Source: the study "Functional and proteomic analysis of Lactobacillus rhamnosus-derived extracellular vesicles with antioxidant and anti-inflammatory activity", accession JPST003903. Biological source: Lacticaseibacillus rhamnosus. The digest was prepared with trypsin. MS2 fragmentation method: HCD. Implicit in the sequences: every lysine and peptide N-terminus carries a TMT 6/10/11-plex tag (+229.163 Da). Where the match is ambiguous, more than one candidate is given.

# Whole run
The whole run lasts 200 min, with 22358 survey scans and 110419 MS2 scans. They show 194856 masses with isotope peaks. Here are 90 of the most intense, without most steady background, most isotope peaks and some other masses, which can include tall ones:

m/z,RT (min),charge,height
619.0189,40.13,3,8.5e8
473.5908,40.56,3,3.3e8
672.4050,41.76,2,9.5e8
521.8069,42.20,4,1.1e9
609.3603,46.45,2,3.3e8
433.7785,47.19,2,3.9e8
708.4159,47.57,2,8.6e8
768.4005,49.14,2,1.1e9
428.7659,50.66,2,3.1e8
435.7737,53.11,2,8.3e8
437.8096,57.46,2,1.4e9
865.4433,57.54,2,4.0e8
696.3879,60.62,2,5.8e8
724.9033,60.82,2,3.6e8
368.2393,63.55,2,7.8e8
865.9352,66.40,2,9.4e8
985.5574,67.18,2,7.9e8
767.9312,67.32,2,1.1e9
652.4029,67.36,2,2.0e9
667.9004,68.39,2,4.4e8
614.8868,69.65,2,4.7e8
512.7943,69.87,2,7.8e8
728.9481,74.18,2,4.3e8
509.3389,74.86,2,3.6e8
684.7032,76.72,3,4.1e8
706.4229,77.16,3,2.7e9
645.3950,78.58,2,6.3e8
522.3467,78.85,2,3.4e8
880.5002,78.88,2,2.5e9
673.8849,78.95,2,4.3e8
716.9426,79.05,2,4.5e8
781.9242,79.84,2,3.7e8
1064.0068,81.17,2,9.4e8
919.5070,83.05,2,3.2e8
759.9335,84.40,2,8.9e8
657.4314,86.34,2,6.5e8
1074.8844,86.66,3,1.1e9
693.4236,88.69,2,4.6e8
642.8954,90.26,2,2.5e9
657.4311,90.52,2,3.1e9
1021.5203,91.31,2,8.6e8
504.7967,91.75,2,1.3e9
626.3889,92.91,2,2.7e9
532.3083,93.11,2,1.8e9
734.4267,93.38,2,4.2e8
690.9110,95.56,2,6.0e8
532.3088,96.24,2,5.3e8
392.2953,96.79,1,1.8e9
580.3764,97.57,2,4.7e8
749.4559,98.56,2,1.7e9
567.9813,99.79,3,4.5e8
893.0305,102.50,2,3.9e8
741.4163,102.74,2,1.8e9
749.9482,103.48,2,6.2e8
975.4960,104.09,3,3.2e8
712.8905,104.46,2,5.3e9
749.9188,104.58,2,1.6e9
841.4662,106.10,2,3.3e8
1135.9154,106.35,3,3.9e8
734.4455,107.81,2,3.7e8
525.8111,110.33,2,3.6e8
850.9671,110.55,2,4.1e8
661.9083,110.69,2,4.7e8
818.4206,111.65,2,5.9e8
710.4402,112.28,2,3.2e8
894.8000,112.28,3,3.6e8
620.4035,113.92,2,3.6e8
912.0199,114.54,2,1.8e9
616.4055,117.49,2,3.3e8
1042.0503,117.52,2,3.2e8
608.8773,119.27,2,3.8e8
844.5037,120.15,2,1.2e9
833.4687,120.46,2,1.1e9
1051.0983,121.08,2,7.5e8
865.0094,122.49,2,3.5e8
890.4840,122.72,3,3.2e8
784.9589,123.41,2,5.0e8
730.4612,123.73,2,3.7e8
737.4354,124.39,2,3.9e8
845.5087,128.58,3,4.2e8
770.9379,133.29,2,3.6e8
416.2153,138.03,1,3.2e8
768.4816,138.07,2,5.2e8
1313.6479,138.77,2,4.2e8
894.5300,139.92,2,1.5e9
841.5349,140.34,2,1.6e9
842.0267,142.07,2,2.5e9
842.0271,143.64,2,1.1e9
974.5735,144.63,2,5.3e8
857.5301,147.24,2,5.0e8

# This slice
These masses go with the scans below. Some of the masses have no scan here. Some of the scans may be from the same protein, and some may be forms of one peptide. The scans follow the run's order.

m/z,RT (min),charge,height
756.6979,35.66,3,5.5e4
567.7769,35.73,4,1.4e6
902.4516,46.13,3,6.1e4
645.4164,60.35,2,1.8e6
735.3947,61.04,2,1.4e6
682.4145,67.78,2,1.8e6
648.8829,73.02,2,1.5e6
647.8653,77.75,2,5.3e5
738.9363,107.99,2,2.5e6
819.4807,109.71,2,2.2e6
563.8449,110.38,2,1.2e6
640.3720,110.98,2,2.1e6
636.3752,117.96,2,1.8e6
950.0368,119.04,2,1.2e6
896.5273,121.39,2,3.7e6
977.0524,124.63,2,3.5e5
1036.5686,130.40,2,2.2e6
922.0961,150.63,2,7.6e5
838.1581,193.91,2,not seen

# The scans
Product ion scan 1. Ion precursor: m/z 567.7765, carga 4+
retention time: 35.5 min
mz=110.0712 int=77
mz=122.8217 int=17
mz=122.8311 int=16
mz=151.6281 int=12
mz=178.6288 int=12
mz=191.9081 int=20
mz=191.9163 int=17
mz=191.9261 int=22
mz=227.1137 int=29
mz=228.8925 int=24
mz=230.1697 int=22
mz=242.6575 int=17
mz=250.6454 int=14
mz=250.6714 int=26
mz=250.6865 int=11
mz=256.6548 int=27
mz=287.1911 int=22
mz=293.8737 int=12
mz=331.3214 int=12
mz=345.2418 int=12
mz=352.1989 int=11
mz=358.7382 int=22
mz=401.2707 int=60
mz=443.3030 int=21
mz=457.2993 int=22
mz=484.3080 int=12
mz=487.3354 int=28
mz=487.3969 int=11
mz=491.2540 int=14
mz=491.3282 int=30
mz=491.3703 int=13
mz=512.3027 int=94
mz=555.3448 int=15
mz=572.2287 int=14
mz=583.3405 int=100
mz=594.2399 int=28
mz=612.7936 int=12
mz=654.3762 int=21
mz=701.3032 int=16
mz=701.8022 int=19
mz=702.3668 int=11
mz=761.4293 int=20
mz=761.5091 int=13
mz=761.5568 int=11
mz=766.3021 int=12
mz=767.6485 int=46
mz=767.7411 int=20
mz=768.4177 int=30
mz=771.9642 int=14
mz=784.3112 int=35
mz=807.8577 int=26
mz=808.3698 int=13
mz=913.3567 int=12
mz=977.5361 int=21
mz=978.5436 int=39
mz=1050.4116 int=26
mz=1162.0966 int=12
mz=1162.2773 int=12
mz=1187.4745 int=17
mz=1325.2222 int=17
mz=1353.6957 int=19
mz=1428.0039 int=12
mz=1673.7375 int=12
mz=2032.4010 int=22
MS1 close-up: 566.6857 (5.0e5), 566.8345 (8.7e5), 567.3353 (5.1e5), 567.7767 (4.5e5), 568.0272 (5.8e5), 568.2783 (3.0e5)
Interpretation: GPQAANVTIHHEPDTEDHA, 0.99
Protein: Cold shock domain-containing protein (BWR10_06150, A0A2A5L9A2)
Explained peaks: y2 = 227.1137 | y5 = 572.2287 | y7 = 784.3112 | y8 = 913.3567 | y9 = 1050.4116 | y10 = 1187.4745 | y10²⁺ = 594.2399 | y12²⁺ = 701.3032 | y14²⁺ = 807.8577 | b1 = 287.1911 | b3 = 512.3027 | b4 = 583.3405 | b5 = 654.3762 | b6 = 768.4177 | y7-H2O = 766.3021 | a3 = 484.3080 | a4 = 555.3448 | internal-TIH = 352.1989 | Imm-H = 110.0712 | whole tag = 230.1697 | y12²⁺ iso1 = 701.8022

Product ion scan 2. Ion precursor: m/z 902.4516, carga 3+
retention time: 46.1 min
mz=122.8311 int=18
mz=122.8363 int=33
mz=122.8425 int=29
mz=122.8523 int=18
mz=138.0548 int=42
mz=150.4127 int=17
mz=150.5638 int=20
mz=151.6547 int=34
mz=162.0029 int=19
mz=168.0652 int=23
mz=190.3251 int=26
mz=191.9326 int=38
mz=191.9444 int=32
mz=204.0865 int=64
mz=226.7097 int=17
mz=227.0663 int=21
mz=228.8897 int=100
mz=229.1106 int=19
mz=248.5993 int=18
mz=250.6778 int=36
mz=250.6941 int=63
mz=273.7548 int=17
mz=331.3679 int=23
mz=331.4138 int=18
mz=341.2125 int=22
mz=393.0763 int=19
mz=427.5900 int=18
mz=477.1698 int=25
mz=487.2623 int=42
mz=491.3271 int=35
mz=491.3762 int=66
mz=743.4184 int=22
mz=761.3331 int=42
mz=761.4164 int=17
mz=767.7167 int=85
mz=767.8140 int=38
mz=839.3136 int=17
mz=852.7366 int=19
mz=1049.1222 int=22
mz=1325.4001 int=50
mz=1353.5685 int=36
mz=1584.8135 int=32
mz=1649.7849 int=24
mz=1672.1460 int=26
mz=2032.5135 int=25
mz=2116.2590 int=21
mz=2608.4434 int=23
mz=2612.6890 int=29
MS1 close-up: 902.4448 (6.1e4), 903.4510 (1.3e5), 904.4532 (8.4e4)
Interpretation: none found

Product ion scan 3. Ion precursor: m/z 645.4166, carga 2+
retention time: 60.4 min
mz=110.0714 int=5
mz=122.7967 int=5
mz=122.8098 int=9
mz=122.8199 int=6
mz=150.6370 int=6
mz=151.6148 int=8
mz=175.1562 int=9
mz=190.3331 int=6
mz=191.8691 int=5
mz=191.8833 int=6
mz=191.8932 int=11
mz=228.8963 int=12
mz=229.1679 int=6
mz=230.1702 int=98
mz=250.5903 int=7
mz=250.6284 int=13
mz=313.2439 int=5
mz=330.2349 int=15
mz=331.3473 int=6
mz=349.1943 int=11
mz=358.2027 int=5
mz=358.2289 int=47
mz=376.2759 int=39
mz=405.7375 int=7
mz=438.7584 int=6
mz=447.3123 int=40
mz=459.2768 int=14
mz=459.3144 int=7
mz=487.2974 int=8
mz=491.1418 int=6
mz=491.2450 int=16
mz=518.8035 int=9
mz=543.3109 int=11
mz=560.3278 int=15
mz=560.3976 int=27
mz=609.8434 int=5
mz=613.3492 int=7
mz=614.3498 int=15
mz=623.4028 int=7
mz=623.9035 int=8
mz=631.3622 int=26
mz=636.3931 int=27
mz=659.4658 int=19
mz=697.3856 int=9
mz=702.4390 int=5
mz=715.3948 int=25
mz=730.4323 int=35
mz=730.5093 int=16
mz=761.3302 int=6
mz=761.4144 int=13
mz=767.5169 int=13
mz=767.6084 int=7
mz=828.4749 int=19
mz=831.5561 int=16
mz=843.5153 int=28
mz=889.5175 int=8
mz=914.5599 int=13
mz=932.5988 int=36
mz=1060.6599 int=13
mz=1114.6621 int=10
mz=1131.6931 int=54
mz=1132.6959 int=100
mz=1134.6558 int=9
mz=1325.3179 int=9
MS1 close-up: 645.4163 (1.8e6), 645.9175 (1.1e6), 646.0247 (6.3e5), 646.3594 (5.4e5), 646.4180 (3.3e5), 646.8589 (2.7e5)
Interpretation: QTTAVIAK, 0.99
Protein: ATP-dependent DNA helicase (CYJ91_08990, A0AAP8J1M7)
Explained peaks: y1 = 376.2759 | y2 = 447.3123 | y3 = 560.3976 | y4 = 659.4658 | y4²⁺ = 330.2349 | y5 = 730.5093 | y6 = 831.5561 | y7 = 932.5988 | b1 = 358.2289 | b2 = 459.2768 | b3 = 560.3278 | b4 = 631.3622 | b5 = 730.4323 | b6 = 843.5153 | b7 = 914.5599 | b4-H2O = 613.3492 | a5 = 702.4390 | whole tag = 230.1702

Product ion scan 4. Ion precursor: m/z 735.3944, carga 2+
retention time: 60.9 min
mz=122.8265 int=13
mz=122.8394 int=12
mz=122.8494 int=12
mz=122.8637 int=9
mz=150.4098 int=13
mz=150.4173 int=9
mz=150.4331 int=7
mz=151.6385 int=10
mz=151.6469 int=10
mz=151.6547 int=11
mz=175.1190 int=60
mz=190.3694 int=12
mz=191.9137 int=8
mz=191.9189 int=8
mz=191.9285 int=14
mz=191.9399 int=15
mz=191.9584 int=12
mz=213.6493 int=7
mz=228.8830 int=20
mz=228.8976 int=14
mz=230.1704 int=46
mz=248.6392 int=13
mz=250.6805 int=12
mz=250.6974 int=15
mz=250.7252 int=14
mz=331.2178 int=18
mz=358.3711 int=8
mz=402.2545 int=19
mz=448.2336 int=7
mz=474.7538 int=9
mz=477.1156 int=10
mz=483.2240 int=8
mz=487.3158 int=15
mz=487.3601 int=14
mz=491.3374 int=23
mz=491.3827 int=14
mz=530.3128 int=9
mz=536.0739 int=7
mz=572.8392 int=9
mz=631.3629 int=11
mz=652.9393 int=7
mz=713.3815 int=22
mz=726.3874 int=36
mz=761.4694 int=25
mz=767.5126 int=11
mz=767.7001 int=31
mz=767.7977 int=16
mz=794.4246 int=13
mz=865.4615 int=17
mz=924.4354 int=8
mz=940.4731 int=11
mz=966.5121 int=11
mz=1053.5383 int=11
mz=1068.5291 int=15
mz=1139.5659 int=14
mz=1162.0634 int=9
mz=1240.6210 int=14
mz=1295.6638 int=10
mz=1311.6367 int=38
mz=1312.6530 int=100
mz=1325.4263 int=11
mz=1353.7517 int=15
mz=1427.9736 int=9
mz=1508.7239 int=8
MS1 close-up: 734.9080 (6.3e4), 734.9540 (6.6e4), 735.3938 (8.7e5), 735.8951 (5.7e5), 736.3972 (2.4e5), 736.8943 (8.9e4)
Interpretation: TAQTYATSLER, 0.99
Protein: ATP-dependent DNA helicase (CYJ91_08990, A0AAP8J1M7)
Explained peaks: y1 = 175.1190 | y8 = 940.4731 | y9 = 1068.5291 | y10 = 1139.5659 | b1 = 331.2178 | b2 = 402.2545 | b3 = 530.3128 | b4 = 631.3629 | b5 = 794.4246 | b6 = 865.4615 | b7 = 966.5121 | b8 = 1053.5383 | b10 = 1295.6638 | p-H2O²⁺ = 726.3874 | whole tag = 230.1704

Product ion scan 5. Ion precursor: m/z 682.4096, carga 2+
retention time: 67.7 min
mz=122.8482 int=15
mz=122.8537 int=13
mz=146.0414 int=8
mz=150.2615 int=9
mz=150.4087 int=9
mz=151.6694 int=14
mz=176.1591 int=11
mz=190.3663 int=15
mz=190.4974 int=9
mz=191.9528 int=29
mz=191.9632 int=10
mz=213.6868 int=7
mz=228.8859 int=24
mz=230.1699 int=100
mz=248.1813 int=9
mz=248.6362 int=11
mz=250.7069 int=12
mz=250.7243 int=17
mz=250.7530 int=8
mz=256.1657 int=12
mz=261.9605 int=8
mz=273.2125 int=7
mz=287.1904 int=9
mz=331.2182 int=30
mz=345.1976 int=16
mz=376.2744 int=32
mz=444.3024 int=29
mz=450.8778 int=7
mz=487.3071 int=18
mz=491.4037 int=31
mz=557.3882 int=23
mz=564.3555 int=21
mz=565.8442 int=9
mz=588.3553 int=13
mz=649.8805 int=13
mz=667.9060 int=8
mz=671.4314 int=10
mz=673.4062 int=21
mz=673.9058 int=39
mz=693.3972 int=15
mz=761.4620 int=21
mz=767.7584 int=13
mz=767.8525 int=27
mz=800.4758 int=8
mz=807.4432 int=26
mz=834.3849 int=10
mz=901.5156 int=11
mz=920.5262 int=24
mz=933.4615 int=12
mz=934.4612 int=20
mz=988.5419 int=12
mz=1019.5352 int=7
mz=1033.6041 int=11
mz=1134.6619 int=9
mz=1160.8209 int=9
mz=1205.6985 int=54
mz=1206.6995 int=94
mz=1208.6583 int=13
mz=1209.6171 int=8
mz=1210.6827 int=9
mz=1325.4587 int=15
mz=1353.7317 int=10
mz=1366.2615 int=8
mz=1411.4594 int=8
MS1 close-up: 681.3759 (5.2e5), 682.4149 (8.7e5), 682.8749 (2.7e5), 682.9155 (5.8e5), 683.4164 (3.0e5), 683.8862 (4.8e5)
Interpretation: TLINETSK, 0.90
Protein: ATP-dependent DNA helicase (CYJ91_08990, A0AAP8J1M7)
Explained peaks: y1 = 376.2744 | y3 = 564.3555 | y4 = 693.3972 | y5 = 807.4432 | y6 = 920.5262 | y7 = 1033.6041 | b1 = 331.2182 | b2 = 444.3024 | b3 = 557.3882 | b4 = 671.4314 | b5 = 800.4758 | b6 = 901.5156 | b7 = 988.5419 | p-H2O²⁺ = 673.4062 | p-NH3²⁺ = 673.9058 | whole tag = 230.1699

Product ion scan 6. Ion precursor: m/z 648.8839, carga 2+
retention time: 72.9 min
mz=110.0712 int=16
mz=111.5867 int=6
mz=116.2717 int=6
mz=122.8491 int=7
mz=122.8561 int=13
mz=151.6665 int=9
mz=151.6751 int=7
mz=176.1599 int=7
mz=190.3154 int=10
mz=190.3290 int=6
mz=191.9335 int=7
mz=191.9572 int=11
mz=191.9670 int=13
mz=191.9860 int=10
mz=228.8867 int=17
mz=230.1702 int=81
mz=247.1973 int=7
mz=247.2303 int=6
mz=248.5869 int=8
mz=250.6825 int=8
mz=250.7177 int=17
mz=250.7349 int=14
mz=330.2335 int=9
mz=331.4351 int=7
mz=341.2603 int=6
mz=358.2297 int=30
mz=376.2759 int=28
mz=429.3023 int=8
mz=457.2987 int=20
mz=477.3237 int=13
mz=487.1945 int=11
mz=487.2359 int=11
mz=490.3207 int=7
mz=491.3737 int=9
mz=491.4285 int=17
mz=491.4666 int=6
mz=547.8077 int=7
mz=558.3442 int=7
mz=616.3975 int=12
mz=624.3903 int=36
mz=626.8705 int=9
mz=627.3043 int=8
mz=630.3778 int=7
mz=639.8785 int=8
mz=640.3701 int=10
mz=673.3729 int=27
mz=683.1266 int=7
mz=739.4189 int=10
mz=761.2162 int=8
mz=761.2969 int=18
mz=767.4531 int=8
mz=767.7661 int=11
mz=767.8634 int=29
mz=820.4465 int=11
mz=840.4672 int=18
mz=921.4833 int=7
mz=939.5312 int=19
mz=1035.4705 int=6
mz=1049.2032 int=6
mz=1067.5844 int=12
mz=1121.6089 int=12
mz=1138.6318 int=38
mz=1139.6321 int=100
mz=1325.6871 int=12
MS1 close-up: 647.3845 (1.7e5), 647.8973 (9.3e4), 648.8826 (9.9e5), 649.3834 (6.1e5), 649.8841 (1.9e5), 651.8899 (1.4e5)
Interpretation: QVTDFTK, 0.99
Protein: ATP-dependent DNA helicase (CYJ91_08990, A0AAP8J1M7)
Explained peaks: y1 = 376.2759 | y2 = 477.3237 | y3 = 624.3903 | y4 = 739.4189 | y5 = 840.4672 | y6 = 939.5312 | b1 = 358.2297 | b2 = 457.2987 | b3 = 558.3442 | b4 = 673.3729 | b5 = 820.4465 | b6 = 921.4833 | a1 = 330.2335 | a2 = 429.3023 | p-H2O²⁺ = 639.8785 | p-NH3²⁺ = 640.3701 | whole tag = 230.1702

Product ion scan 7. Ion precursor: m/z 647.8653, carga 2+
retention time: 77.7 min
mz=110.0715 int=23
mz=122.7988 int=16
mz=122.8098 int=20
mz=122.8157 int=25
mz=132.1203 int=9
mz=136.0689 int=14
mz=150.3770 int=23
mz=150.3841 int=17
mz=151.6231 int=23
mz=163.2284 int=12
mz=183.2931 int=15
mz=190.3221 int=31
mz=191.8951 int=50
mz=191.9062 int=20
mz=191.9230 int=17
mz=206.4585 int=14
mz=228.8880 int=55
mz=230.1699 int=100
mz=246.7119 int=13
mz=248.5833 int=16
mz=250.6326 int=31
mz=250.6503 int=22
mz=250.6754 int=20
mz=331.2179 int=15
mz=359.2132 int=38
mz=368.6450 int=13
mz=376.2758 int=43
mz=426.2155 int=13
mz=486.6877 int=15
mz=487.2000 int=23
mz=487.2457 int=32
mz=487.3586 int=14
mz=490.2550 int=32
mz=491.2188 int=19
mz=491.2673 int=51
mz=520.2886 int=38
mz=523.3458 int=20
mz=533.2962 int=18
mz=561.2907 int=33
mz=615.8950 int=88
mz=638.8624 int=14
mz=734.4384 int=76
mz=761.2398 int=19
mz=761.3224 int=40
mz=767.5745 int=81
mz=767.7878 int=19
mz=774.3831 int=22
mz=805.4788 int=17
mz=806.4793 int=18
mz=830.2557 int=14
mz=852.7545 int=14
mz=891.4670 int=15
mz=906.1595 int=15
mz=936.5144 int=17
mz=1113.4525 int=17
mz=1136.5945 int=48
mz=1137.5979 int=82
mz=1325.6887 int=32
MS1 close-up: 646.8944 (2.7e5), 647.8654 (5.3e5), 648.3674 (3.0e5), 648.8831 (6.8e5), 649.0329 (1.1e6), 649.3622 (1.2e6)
Interpretation: EMAPNFK, 0.99
Protein: Amino acid:proton symporter (BWR10_03860, A0AAX0K4S2)
Explained peaks: y1 = 376.2758 | y2 = 523.3458 | y4 = 734.4384 | y5 = 805.4788 | y6 = 936.5144 | b1 = 359.2132 | b2 = 490.2550 | b3 = 561.2907 | a1 = 331.2179 | a3 = 533.2962 | p-H2O²⁺ = 638.8624 | whole tag = 230.1699

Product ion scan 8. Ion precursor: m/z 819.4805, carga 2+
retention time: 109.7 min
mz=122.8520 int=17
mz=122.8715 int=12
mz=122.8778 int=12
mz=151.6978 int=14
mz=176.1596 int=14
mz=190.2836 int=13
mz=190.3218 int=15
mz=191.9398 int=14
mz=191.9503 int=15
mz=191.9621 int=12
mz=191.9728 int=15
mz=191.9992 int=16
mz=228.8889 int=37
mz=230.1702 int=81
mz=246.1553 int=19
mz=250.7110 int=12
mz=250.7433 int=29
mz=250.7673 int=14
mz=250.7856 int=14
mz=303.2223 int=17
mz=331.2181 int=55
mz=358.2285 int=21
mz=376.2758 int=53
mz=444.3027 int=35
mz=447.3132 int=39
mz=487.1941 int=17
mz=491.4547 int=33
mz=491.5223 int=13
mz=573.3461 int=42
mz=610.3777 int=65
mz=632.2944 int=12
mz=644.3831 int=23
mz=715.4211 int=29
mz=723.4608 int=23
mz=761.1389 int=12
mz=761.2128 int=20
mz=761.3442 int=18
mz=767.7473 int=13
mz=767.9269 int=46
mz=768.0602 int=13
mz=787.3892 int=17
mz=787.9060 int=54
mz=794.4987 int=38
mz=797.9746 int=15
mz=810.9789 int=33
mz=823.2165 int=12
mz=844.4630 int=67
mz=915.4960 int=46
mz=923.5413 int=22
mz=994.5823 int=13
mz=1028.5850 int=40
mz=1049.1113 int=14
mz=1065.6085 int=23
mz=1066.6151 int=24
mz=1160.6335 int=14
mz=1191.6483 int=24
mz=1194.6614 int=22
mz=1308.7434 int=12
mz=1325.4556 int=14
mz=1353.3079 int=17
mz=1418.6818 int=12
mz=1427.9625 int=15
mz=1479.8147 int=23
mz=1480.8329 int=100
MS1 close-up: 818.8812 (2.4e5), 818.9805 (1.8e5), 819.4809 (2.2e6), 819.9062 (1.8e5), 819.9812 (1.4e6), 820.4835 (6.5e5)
Interpretation: TLEAAEAIYAK, 0.99
Protein: ATP-dependent DNA helicase (CYJ91_08990, A0AAP8J1M7)
Explained peaks: y1 = 376.2758 | y2 = 447.3132 | y3 = 610.3777 | y4 = 723.4608 | y5 = 794.4987 | y6 = 923.5413 | y7 = 994.5823 | y8 = 1065.6085 | y9 = 1194.6614 | b1 = 331.2181 | b2 = 444.3027 | b3 = 573.3461 | b4 = 644.3831 | b5 = 715.4211 | b6 = 844.4630 | b7 = 915.4960 | b8 = 1028.5850 | b9 = 1191.6483 | a1 = 303.2223 | whole tag = 230.1702 | y8 iso1 = 1066.6151

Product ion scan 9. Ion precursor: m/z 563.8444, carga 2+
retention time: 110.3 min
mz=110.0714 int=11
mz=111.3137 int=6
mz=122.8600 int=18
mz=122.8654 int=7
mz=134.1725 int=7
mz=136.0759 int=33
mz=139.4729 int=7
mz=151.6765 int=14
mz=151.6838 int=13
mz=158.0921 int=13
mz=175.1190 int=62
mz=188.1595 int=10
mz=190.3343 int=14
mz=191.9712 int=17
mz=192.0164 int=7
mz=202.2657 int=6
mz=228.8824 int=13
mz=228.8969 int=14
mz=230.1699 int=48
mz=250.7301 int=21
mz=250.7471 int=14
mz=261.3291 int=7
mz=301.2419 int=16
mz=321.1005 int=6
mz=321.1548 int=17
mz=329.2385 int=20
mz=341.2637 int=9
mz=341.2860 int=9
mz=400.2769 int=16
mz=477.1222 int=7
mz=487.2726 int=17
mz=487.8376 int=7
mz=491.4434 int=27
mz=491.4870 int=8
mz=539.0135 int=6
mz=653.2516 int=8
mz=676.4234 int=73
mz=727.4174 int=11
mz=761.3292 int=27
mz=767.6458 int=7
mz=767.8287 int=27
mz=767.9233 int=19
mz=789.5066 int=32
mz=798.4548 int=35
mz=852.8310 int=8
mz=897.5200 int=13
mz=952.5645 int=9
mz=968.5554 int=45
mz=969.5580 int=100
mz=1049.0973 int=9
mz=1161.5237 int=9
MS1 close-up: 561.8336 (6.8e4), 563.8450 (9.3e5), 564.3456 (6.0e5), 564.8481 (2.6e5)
Interpretation: VAYLLYR, 0.95
Protein: ATP-dependent DNA helicase (CYJ91_08990, A0AAP8J1M7)
Explained peaks: y1 = 175.1190 | y5 = 727.4174 | y6 = 798.4548 | b1 = 329.2385 | b2 = 400.2769 | b4 = 676.4234 | b5 = 789.5066 | b6 = 952.5645 | y1-NH3 = 158.0921 | y2-NH3 = 321.1548 | a1 = 301.2419 | Imm-Y = 136.0759 | whole tag = 230.1699

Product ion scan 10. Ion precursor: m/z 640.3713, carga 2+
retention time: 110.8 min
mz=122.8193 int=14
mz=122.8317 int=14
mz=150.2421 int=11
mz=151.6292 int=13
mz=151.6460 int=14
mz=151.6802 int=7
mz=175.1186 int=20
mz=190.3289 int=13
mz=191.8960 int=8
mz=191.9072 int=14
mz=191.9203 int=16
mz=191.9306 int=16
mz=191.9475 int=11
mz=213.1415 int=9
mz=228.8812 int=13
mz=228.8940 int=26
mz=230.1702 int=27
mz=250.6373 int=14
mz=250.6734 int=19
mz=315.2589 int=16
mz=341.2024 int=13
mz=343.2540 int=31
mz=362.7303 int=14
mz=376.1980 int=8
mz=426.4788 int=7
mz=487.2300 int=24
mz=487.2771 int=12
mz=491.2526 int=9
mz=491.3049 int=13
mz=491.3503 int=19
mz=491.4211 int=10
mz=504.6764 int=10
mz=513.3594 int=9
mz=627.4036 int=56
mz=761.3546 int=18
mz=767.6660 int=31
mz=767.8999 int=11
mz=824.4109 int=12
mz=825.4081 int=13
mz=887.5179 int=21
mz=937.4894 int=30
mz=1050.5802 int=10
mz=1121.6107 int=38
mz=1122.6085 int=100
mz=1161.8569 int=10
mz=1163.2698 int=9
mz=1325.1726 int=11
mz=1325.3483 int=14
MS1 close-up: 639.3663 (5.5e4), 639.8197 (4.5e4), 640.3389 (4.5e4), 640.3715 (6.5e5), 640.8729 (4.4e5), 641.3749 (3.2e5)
Interpretation: LLGNPYFAR, 0.90
Protein: ATP-dependent DNA helicase (CYJ91_08990, A0AAP8J1M7)
Explained peaks: y1 = 175.1186 | y7 = 824.4109 | y8 = 937.4894 | b1 = 343.2540 | b3 = 513.3594 | b4 = 627.4036 | b6 = 887.5179 | y3-NH3 = 376.1980 | a1 = 315.2589 | whole tag = 230.1702

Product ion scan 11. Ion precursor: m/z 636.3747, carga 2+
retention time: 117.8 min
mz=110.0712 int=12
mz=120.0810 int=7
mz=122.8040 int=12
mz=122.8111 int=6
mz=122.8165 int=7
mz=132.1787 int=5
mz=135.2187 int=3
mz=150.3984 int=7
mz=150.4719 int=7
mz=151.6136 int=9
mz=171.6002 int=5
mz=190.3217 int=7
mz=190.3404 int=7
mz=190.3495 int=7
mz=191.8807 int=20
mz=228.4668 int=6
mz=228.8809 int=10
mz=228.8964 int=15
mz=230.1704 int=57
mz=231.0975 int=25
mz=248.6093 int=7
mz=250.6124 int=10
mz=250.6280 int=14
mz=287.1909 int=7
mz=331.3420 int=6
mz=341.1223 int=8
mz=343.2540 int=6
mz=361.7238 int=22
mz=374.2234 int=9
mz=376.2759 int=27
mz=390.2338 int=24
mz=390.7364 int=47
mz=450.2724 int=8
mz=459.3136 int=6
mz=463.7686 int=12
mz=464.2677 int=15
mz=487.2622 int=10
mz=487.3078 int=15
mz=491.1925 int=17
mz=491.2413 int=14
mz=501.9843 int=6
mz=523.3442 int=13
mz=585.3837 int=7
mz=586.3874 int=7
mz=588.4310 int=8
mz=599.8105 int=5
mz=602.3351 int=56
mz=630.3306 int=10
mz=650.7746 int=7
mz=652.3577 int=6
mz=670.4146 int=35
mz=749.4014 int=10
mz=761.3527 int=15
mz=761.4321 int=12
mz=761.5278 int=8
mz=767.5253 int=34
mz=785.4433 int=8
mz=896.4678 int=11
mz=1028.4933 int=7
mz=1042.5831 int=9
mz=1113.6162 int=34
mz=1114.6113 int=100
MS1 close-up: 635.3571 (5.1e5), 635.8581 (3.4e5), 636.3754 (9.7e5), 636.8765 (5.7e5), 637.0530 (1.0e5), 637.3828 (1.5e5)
Interpretation: GSLDFFK, 0.99
Protein: ATP-dependent DNA helicase (CYJ91_08990, A0AAP8J1M7)
Explained peaks: y1 = 376.2759 | y2 = 523.3442 | y3 = 670.4146 | y4 = 785.4433 | b1 = 287.1909 | b2 = 374.2234 | b3 = 487.3078 | b4 = 602.3351 | b5 = 749.4014 | b6 = 896.4678 | a3 = 459.3136 | Imm-F = 120.0810 | whole tag = 230.1704

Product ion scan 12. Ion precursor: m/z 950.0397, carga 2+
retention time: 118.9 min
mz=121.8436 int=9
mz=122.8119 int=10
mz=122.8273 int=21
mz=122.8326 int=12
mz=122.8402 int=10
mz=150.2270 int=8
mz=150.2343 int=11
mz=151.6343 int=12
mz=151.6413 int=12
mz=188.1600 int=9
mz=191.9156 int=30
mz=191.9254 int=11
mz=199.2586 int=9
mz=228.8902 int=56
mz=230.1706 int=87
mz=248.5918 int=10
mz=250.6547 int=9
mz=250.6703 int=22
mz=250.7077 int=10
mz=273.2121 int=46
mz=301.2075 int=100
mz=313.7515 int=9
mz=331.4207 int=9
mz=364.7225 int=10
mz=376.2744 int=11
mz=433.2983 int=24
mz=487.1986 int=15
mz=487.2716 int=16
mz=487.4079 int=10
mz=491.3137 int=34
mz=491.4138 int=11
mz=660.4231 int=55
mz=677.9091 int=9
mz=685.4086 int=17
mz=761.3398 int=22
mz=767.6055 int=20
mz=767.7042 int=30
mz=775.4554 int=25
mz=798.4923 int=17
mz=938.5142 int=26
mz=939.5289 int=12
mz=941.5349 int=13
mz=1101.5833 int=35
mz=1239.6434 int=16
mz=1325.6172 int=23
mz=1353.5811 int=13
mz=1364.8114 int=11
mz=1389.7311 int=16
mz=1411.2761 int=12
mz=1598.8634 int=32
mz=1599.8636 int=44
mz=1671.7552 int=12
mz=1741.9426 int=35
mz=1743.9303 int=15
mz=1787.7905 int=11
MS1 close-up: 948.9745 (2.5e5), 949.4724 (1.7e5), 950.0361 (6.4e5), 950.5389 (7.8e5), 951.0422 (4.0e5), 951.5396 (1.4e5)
Interpretation: APISSIYYDGGLGK, 0.99
Protein: ATP-dependent DNA helicase (CYJ91_08990, A0AAP8J1M7)
Explained peaks: y1 = 376.2744 | y2 = 433.2983 | y5 = 660.4231 | y6 = 775.4554 | y7 = 938.5142 | y8 = 1101.5833 | y13 = 1598.8634 | b1 = 301.2075 | b5 = 685.4086 | b6 = 798.4923 | b9 = 1239.6434 | a1 = 273.2121 | p-NH3²⁺ = 941.5349 | whole tag = 230.1706 | y13 iso1 = 1599.8636

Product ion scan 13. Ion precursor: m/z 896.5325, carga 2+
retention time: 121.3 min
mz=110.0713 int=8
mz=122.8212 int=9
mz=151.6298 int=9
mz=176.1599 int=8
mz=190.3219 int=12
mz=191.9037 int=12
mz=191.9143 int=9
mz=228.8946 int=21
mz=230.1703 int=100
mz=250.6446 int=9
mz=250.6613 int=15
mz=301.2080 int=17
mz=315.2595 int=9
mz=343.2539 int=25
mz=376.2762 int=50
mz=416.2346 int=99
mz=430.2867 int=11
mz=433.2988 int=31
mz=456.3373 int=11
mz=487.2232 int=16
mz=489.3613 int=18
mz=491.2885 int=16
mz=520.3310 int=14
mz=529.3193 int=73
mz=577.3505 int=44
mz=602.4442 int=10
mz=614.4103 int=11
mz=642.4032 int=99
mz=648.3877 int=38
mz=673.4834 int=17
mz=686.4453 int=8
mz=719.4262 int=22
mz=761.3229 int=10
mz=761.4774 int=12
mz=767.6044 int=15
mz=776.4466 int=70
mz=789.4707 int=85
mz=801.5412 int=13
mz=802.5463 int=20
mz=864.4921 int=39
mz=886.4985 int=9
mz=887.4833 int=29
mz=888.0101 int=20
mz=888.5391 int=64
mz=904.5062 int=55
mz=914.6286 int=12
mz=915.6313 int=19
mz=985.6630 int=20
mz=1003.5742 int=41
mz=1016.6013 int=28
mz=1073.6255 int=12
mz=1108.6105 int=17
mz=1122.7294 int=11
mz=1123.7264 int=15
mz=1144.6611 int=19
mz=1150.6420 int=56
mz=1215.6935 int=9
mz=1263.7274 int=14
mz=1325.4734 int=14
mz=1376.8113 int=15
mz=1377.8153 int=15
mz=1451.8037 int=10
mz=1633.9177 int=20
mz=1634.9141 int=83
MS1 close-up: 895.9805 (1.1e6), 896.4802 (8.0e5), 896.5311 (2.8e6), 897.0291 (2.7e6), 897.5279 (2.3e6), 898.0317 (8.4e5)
Interpretation: ADLLFVQGAAGSGK, 0.90
Protein: ATP-dependent DNA helicase (CYJ91_08990, A0AAP8J1M7)
Explained peaks: y1 = 376.2762 | y2 = 433.2988 | y3 = 520.3310 | y4 = 577.3505 | y5 = 648.3877 | y6 = 719.4262 | y7 = 776.4466 | y8 = 904.5062 | y9 = 1003.5742 | y10 = 1150.6420 | y11 = 1263.7274 | y12 = 1376.8113 | b1 = 301.2080 | b2 = 416.2346 | b3 = 529.3193 | b4 = 642.4032 | b5 = 789.4707 | b6 = 888.5391 | b7 = 1016.6013 | b8 = 1073.6255 | b9 = 1144.6611 | b10 = 1215.6935 | y8-H2O = 886.4985 | y8-NH3 = 887.4833 | a4 = 614.4103 | a5 = 761.4774 | p-NH3²⁺ = 888.0101 | whole tag = 230.1703 | y12 iso1 = 1377.8153

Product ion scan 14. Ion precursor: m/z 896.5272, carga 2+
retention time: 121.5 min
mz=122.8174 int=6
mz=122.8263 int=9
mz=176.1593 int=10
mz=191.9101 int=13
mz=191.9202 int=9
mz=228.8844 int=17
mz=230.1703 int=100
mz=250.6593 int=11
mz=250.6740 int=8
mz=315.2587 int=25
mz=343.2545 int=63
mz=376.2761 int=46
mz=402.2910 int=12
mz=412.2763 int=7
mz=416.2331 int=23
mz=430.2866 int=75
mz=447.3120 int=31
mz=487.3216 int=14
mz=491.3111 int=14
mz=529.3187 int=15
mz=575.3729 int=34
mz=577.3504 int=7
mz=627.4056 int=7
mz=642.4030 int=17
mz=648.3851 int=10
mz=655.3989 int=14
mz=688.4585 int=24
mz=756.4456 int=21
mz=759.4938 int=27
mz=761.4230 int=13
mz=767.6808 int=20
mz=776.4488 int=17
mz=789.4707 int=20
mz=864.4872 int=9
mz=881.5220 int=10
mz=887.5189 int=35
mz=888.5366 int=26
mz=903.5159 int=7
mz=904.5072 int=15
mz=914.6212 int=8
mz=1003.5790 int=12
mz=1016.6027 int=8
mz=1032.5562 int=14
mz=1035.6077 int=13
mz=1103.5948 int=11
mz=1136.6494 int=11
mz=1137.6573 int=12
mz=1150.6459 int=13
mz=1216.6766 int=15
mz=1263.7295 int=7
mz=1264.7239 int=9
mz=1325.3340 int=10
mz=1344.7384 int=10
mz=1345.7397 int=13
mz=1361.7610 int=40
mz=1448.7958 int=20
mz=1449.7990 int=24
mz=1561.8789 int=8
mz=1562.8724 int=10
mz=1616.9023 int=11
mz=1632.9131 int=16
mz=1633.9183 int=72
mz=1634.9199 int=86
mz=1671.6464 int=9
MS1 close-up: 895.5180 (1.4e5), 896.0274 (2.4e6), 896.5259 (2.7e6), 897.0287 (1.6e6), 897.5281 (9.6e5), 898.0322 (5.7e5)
The same precursor as scan 13 and at about the same time. Shared peaks include that scan's y1, y4, y5, y7, y8, y9, y10 and y11.
Interpretation: ADLLFVQGAAGSGK, 0.98
Protein: ATP-dependent DNA helicase (CYJ91_08990, A0AAP8J1M7)
Explained peaks: y1 = 376.2761 | y4 = 577.3504 | y5 = 648.3851 | y7 = 776.4488 | y8 = 904.5072 | y9 = 1003.5790 | y10 = 1150.6459 | y11 = 1263.7295 | b2 = 416.2331 | b3 = 529.3187 | b4 = 642.4030 | b5 = 789.4707 | b6 = 888.5366 | b7 = 1016.6027 | p-H2O²⁺ = 887.5189 | whole tag = 230.1703 | y11 iso1 = 1264.7239
Looks chimeric with: LSPQTFEALQAK [z=2] - b2 = 430.2866 | y2 = 447.3120 | y3 = 575.3729 | b4 = 655.3989 | y4 = 688.4585 | b5 = 756.4456 | y5 = 759.4938 | b6 = 903.5159 | b7 = 1032.5562 | y7 = 1035.6077 | b8 = 1103.5948 | y8 = 1136.6494 | b9 = 1216.6766 | b10 = 1344.7384 | y10 = 1361.7610 | y11 = 1448.7958

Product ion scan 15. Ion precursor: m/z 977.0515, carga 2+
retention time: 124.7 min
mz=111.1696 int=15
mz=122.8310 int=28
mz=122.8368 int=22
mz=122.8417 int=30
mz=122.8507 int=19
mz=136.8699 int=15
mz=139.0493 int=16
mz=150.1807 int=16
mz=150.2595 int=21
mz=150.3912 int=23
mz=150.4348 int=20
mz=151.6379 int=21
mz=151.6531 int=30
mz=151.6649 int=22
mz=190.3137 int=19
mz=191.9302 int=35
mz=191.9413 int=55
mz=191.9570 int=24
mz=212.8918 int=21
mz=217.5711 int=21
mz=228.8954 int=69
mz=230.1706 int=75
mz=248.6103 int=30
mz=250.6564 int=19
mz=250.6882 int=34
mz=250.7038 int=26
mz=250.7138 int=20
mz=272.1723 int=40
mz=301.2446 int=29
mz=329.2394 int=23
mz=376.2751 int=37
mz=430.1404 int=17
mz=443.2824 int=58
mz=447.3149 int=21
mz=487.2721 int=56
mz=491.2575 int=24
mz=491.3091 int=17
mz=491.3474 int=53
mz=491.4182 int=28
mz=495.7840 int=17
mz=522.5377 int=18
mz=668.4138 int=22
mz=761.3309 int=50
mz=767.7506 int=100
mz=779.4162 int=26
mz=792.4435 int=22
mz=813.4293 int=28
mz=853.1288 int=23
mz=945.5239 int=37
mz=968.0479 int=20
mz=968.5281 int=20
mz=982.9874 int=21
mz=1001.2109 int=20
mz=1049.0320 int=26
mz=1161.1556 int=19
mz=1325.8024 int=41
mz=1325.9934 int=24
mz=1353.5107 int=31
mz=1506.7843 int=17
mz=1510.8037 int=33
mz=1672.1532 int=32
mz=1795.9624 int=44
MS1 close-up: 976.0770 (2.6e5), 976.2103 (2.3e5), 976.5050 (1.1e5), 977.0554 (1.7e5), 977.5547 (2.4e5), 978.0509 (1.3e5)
Interpretation: VNPGTDFFASQIAK, 0.50; else none of these, 0.50
Protein: Phage infection protein (BWR10_12150, A0A5P5ZG04), if the peptide is right
Explained peaks: y1 = 376.2751 | y2 = 447.3149 | y12 = 1510.8037 | b1 = 329.2394 | b2 = 443.2824 | b6 = 813.4293 | b12 = 1506.7843 | a1 = 301.2446 | p-H2O²⁺ = 968.0479 | p-NH3²⁺ = 968.5281 | whole tag = 230.1706

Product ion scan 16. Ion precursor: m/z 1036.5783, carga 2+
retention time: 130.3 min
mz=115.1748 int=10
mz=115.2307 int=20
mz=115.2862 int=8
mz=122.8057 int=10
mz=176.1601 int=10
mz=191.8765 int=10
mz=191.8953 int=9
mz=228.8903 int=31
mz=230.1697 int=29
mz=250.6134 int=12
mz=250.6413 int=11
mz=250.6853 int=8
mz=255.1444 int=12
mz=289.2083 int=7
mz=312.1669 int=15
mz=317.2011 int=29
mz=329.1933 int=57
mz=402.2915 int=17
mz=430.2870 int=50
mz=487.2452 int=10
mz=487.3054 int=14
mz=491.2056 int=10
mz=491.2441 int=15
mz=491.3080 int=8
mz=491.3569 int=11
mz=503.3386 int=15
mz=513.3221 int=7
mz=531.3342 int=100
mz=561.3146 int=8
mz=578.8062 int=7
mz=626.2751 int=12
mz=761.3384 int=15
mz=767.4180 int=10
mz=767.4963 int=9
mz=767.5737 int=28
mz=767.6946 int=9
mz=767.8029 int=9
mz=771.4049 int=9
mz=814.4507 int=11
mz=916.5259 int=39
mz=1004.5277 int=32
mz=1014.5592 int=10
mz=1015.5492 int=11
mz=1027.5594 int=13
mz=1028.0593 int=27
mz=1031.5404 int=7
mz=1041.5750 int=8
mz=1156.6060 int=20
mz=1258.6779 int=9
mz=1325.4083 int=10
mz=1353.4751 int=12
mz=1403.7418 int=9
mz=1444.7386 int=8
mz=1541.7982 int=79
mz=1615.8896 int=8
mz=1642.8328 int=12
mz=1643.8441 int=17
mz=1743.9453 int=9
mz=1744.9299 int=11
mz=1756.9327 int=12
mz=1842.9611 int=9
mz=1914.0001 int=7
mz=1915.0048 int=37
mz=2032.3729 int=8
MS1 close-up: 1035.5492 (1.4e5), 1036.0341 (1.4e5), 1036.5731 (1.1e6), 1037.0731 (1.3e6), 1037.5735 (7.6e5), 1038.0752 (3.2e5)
Interpretation: SLTPGEQVDFVIVEGPR, 0.90
Protein: Cold shock domain-containing protein (BWR10_06150, A0A2A5L9A2)
Explained peaks: y3 = 329.1933 | y8 = 916.5259 | y11 = 1258.6779 | y13 = 1444.7386 | y14 = 1541.7982 | y14²⁺ = 771.4049 | y15 = 1642.8328 | b1 = 317.2011 | b2 = 430.2870 | b3 = 531.3342 | b6 = 814.4507 | b8 = 1041.5750 | b9 = 1156.6060 | b14 = 1743.9453 | y2-NH3 = 255.1444 | y3-NH3 = 312.1669 | b3-H2O = 513.3221 | a1 = 289.2083 | a2 = 402.2915 | a3 = 503.3386 | p-H2O²⁺ = 1027.5594 | p-NH3²⁺ = 1028.0593 | internal-PGEQVD = 626.2751 | whole tag = 230.1697 | y15 iso1 = 1643.8441

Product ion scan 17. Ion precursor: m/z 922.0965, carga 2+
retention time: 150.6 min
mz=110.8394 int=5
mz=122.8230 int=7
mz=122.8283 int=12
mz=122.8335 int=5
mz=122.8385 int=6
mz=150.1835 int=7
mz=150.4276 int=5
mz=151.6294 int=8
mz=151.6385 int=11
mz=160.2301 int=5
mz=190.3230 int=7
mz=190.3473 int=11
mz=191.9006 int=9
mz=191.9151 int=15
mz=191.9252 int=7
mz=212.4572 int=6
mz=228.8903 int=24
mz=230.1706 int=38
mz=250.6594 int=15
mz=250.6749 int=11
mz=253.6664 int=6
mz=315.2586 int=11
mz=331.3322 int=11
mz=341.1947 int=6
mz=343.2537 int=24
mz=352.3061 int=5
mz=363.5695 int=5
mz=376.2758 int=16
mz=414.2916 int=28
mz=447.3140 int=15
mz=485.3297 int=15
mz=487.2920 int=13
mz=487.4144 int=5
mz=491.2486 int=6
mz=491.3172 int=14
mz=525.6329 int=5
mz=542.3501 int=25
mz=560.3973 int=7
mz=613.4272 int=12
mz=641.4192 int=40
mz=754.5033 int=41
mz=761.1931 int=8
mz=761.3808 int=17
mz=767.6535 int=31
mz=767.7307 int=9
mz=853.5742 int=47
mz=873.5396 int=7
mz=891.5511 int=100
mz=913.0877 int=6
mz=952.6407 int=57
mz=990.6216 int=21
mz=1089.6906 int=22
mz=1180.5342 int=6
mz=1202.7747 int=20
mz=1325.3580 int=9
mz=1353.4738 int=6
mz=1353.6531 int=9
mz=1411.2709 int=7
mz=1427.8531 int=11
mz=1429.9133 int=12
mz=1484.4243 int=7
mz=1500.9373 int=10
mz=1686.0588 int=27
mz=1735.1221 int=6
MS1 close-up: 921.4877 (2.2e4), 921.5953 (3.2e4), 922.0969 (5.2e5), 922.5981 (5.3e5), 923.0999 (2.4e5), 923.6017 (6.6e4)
Interpretation: LAAGVIVVPSFLAK, 0.99
Protein: ATP-dependent DNA helicase (CYJ91_08990, A0AAP8J1M7)
Explained peaks: y1 = 376.2758 | y2 = 447.3140 | y3 = 560.3973 | y6 = 891.5511 | y7 = 990.6216 | y8 = 1089.6906 | y9 = 1202.7747 | y13 = 1500.9373 | b1 = 343.2537 | b2 = 414.2916 | b3 = 485.3297 | b4 = 542.3501 | b5 = 641.4192 | b6 = 754.5033 | b7 = 853.5742 | b8 = 952.6407 | y6-H2O = 873.5396 | a1 = 315.2586 | a5 = 613.4272 | p-H2O²⁺ = 913.0877 | whole tag = 230.1706

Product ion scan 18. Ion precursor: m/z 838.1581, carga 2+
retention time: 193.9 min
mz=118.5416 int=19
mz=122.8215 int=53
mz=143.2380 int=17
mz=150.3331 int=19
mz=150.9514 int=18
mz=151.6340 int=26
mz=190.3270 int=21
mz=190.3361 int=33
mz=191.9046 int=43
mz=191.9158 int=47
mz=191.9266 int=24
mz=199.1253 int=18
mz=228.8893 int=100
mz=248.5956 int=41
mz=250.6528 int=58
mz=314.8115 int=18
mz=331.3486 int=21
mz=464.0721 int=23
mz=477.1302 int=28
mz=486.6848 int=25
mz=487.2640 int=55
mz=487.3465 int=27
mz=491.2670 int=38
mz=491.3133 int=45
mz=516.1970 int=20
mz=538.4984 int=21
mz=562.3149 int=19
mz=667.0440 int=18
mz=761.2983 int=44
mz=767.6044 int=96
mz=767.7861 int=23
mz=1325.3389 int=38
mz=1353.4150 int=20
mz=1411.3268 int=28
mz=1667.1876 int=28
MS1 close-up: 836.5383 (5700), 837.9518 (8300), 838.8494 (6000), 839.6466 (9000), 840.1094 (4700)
Interpretation: unknown

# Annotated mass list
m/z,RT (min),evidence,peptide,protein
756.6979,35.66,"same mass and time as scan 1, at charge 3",GPQAANVTIHHEPDTEDHA,Cold shock domain-containing protein (A0A2A5L9A2)
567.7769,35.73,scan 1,GPQAANVTIHHEPDTEDHA,Cold shock domain-containing protein (A0A2A5L9A2)
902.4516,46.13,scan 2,no label,-
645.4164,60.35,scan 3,QTTAVIAK,ATP-dependent DNA helicase (A0AAP8J1M7)
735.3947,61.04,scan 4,TAQTYATSLER,ATP-dependent DNA helicase (A0AAP8J1M7)
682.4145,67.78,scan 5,TLINETSK,ATP-dependent DNA helicase (A0AAP8J1M7)
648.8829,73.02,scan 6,QVTDFTK,ATP-dependent DNA helicase (A0AAP8J1M7)
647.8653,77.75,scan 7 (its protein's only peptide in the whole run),EMAPNFK,Amino acid:proton symporter (A0AAX0K4S2) (rests on one peptide)
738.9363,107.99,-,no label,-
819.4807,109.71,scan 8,TLEAAEAIYAK,ATP-dependent DNA helicase (A0AAP8J1M7)
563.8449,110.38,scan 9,VAYLLYR,ATP-dependent DNA helicase (A0AAP8J1M7)
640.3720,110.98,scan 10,LLGNPYFAR,ATP-dependent DNA helicase (A0AAP8J1M7)
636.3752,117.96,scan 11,GSLDFFK,ATP-dependent DNA helicase (A0AAP8J1M7)
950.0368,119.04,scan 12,APISSIYYDGGLGK,ATP-dependent DNA helicase (A0AAP8J1M7)
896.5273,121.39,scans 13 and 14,ADLLFVQGAAGSGK,ATP-dependent DNA helicase (A0AAP8J1M7)
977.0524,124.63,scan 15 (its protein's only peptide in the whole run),VNPGTDFFASQIAK (uncertain),"Phage infection protein (A0A5P5ZG04), if the peptide is right (rests on one peptide)"
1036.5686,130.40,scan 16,SLTPGEQVDFVIVEGPR,Cold shock domain-containing protein (A0A2A5L9A2)
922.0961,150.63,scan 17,LAAGVIVVPSFLAK,ATP-dependent DNA helicase (A0AAP8J1M7)
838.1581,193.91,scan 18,no label,-

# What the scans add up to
- Scans 1 and 16: 2 peptides of Cold shock domain-containing protein (BWR10_06150, A0A2A5L9A2). These scans cover residues 39-74 of its 74 residues.
- Scans 3, 4, 5, 6, 8, 9, 10, 11, 12, 13, 14 and 17: 11 peptides of ATP-dependent DNA helicase (CYJ91_08990, A0AAP8J1M7). These scans cover residues 93-101, 135-148, 222-235, 243-249, 325-342, 574-581, 602-608, 654-672 and 690-703 of its 763 residues.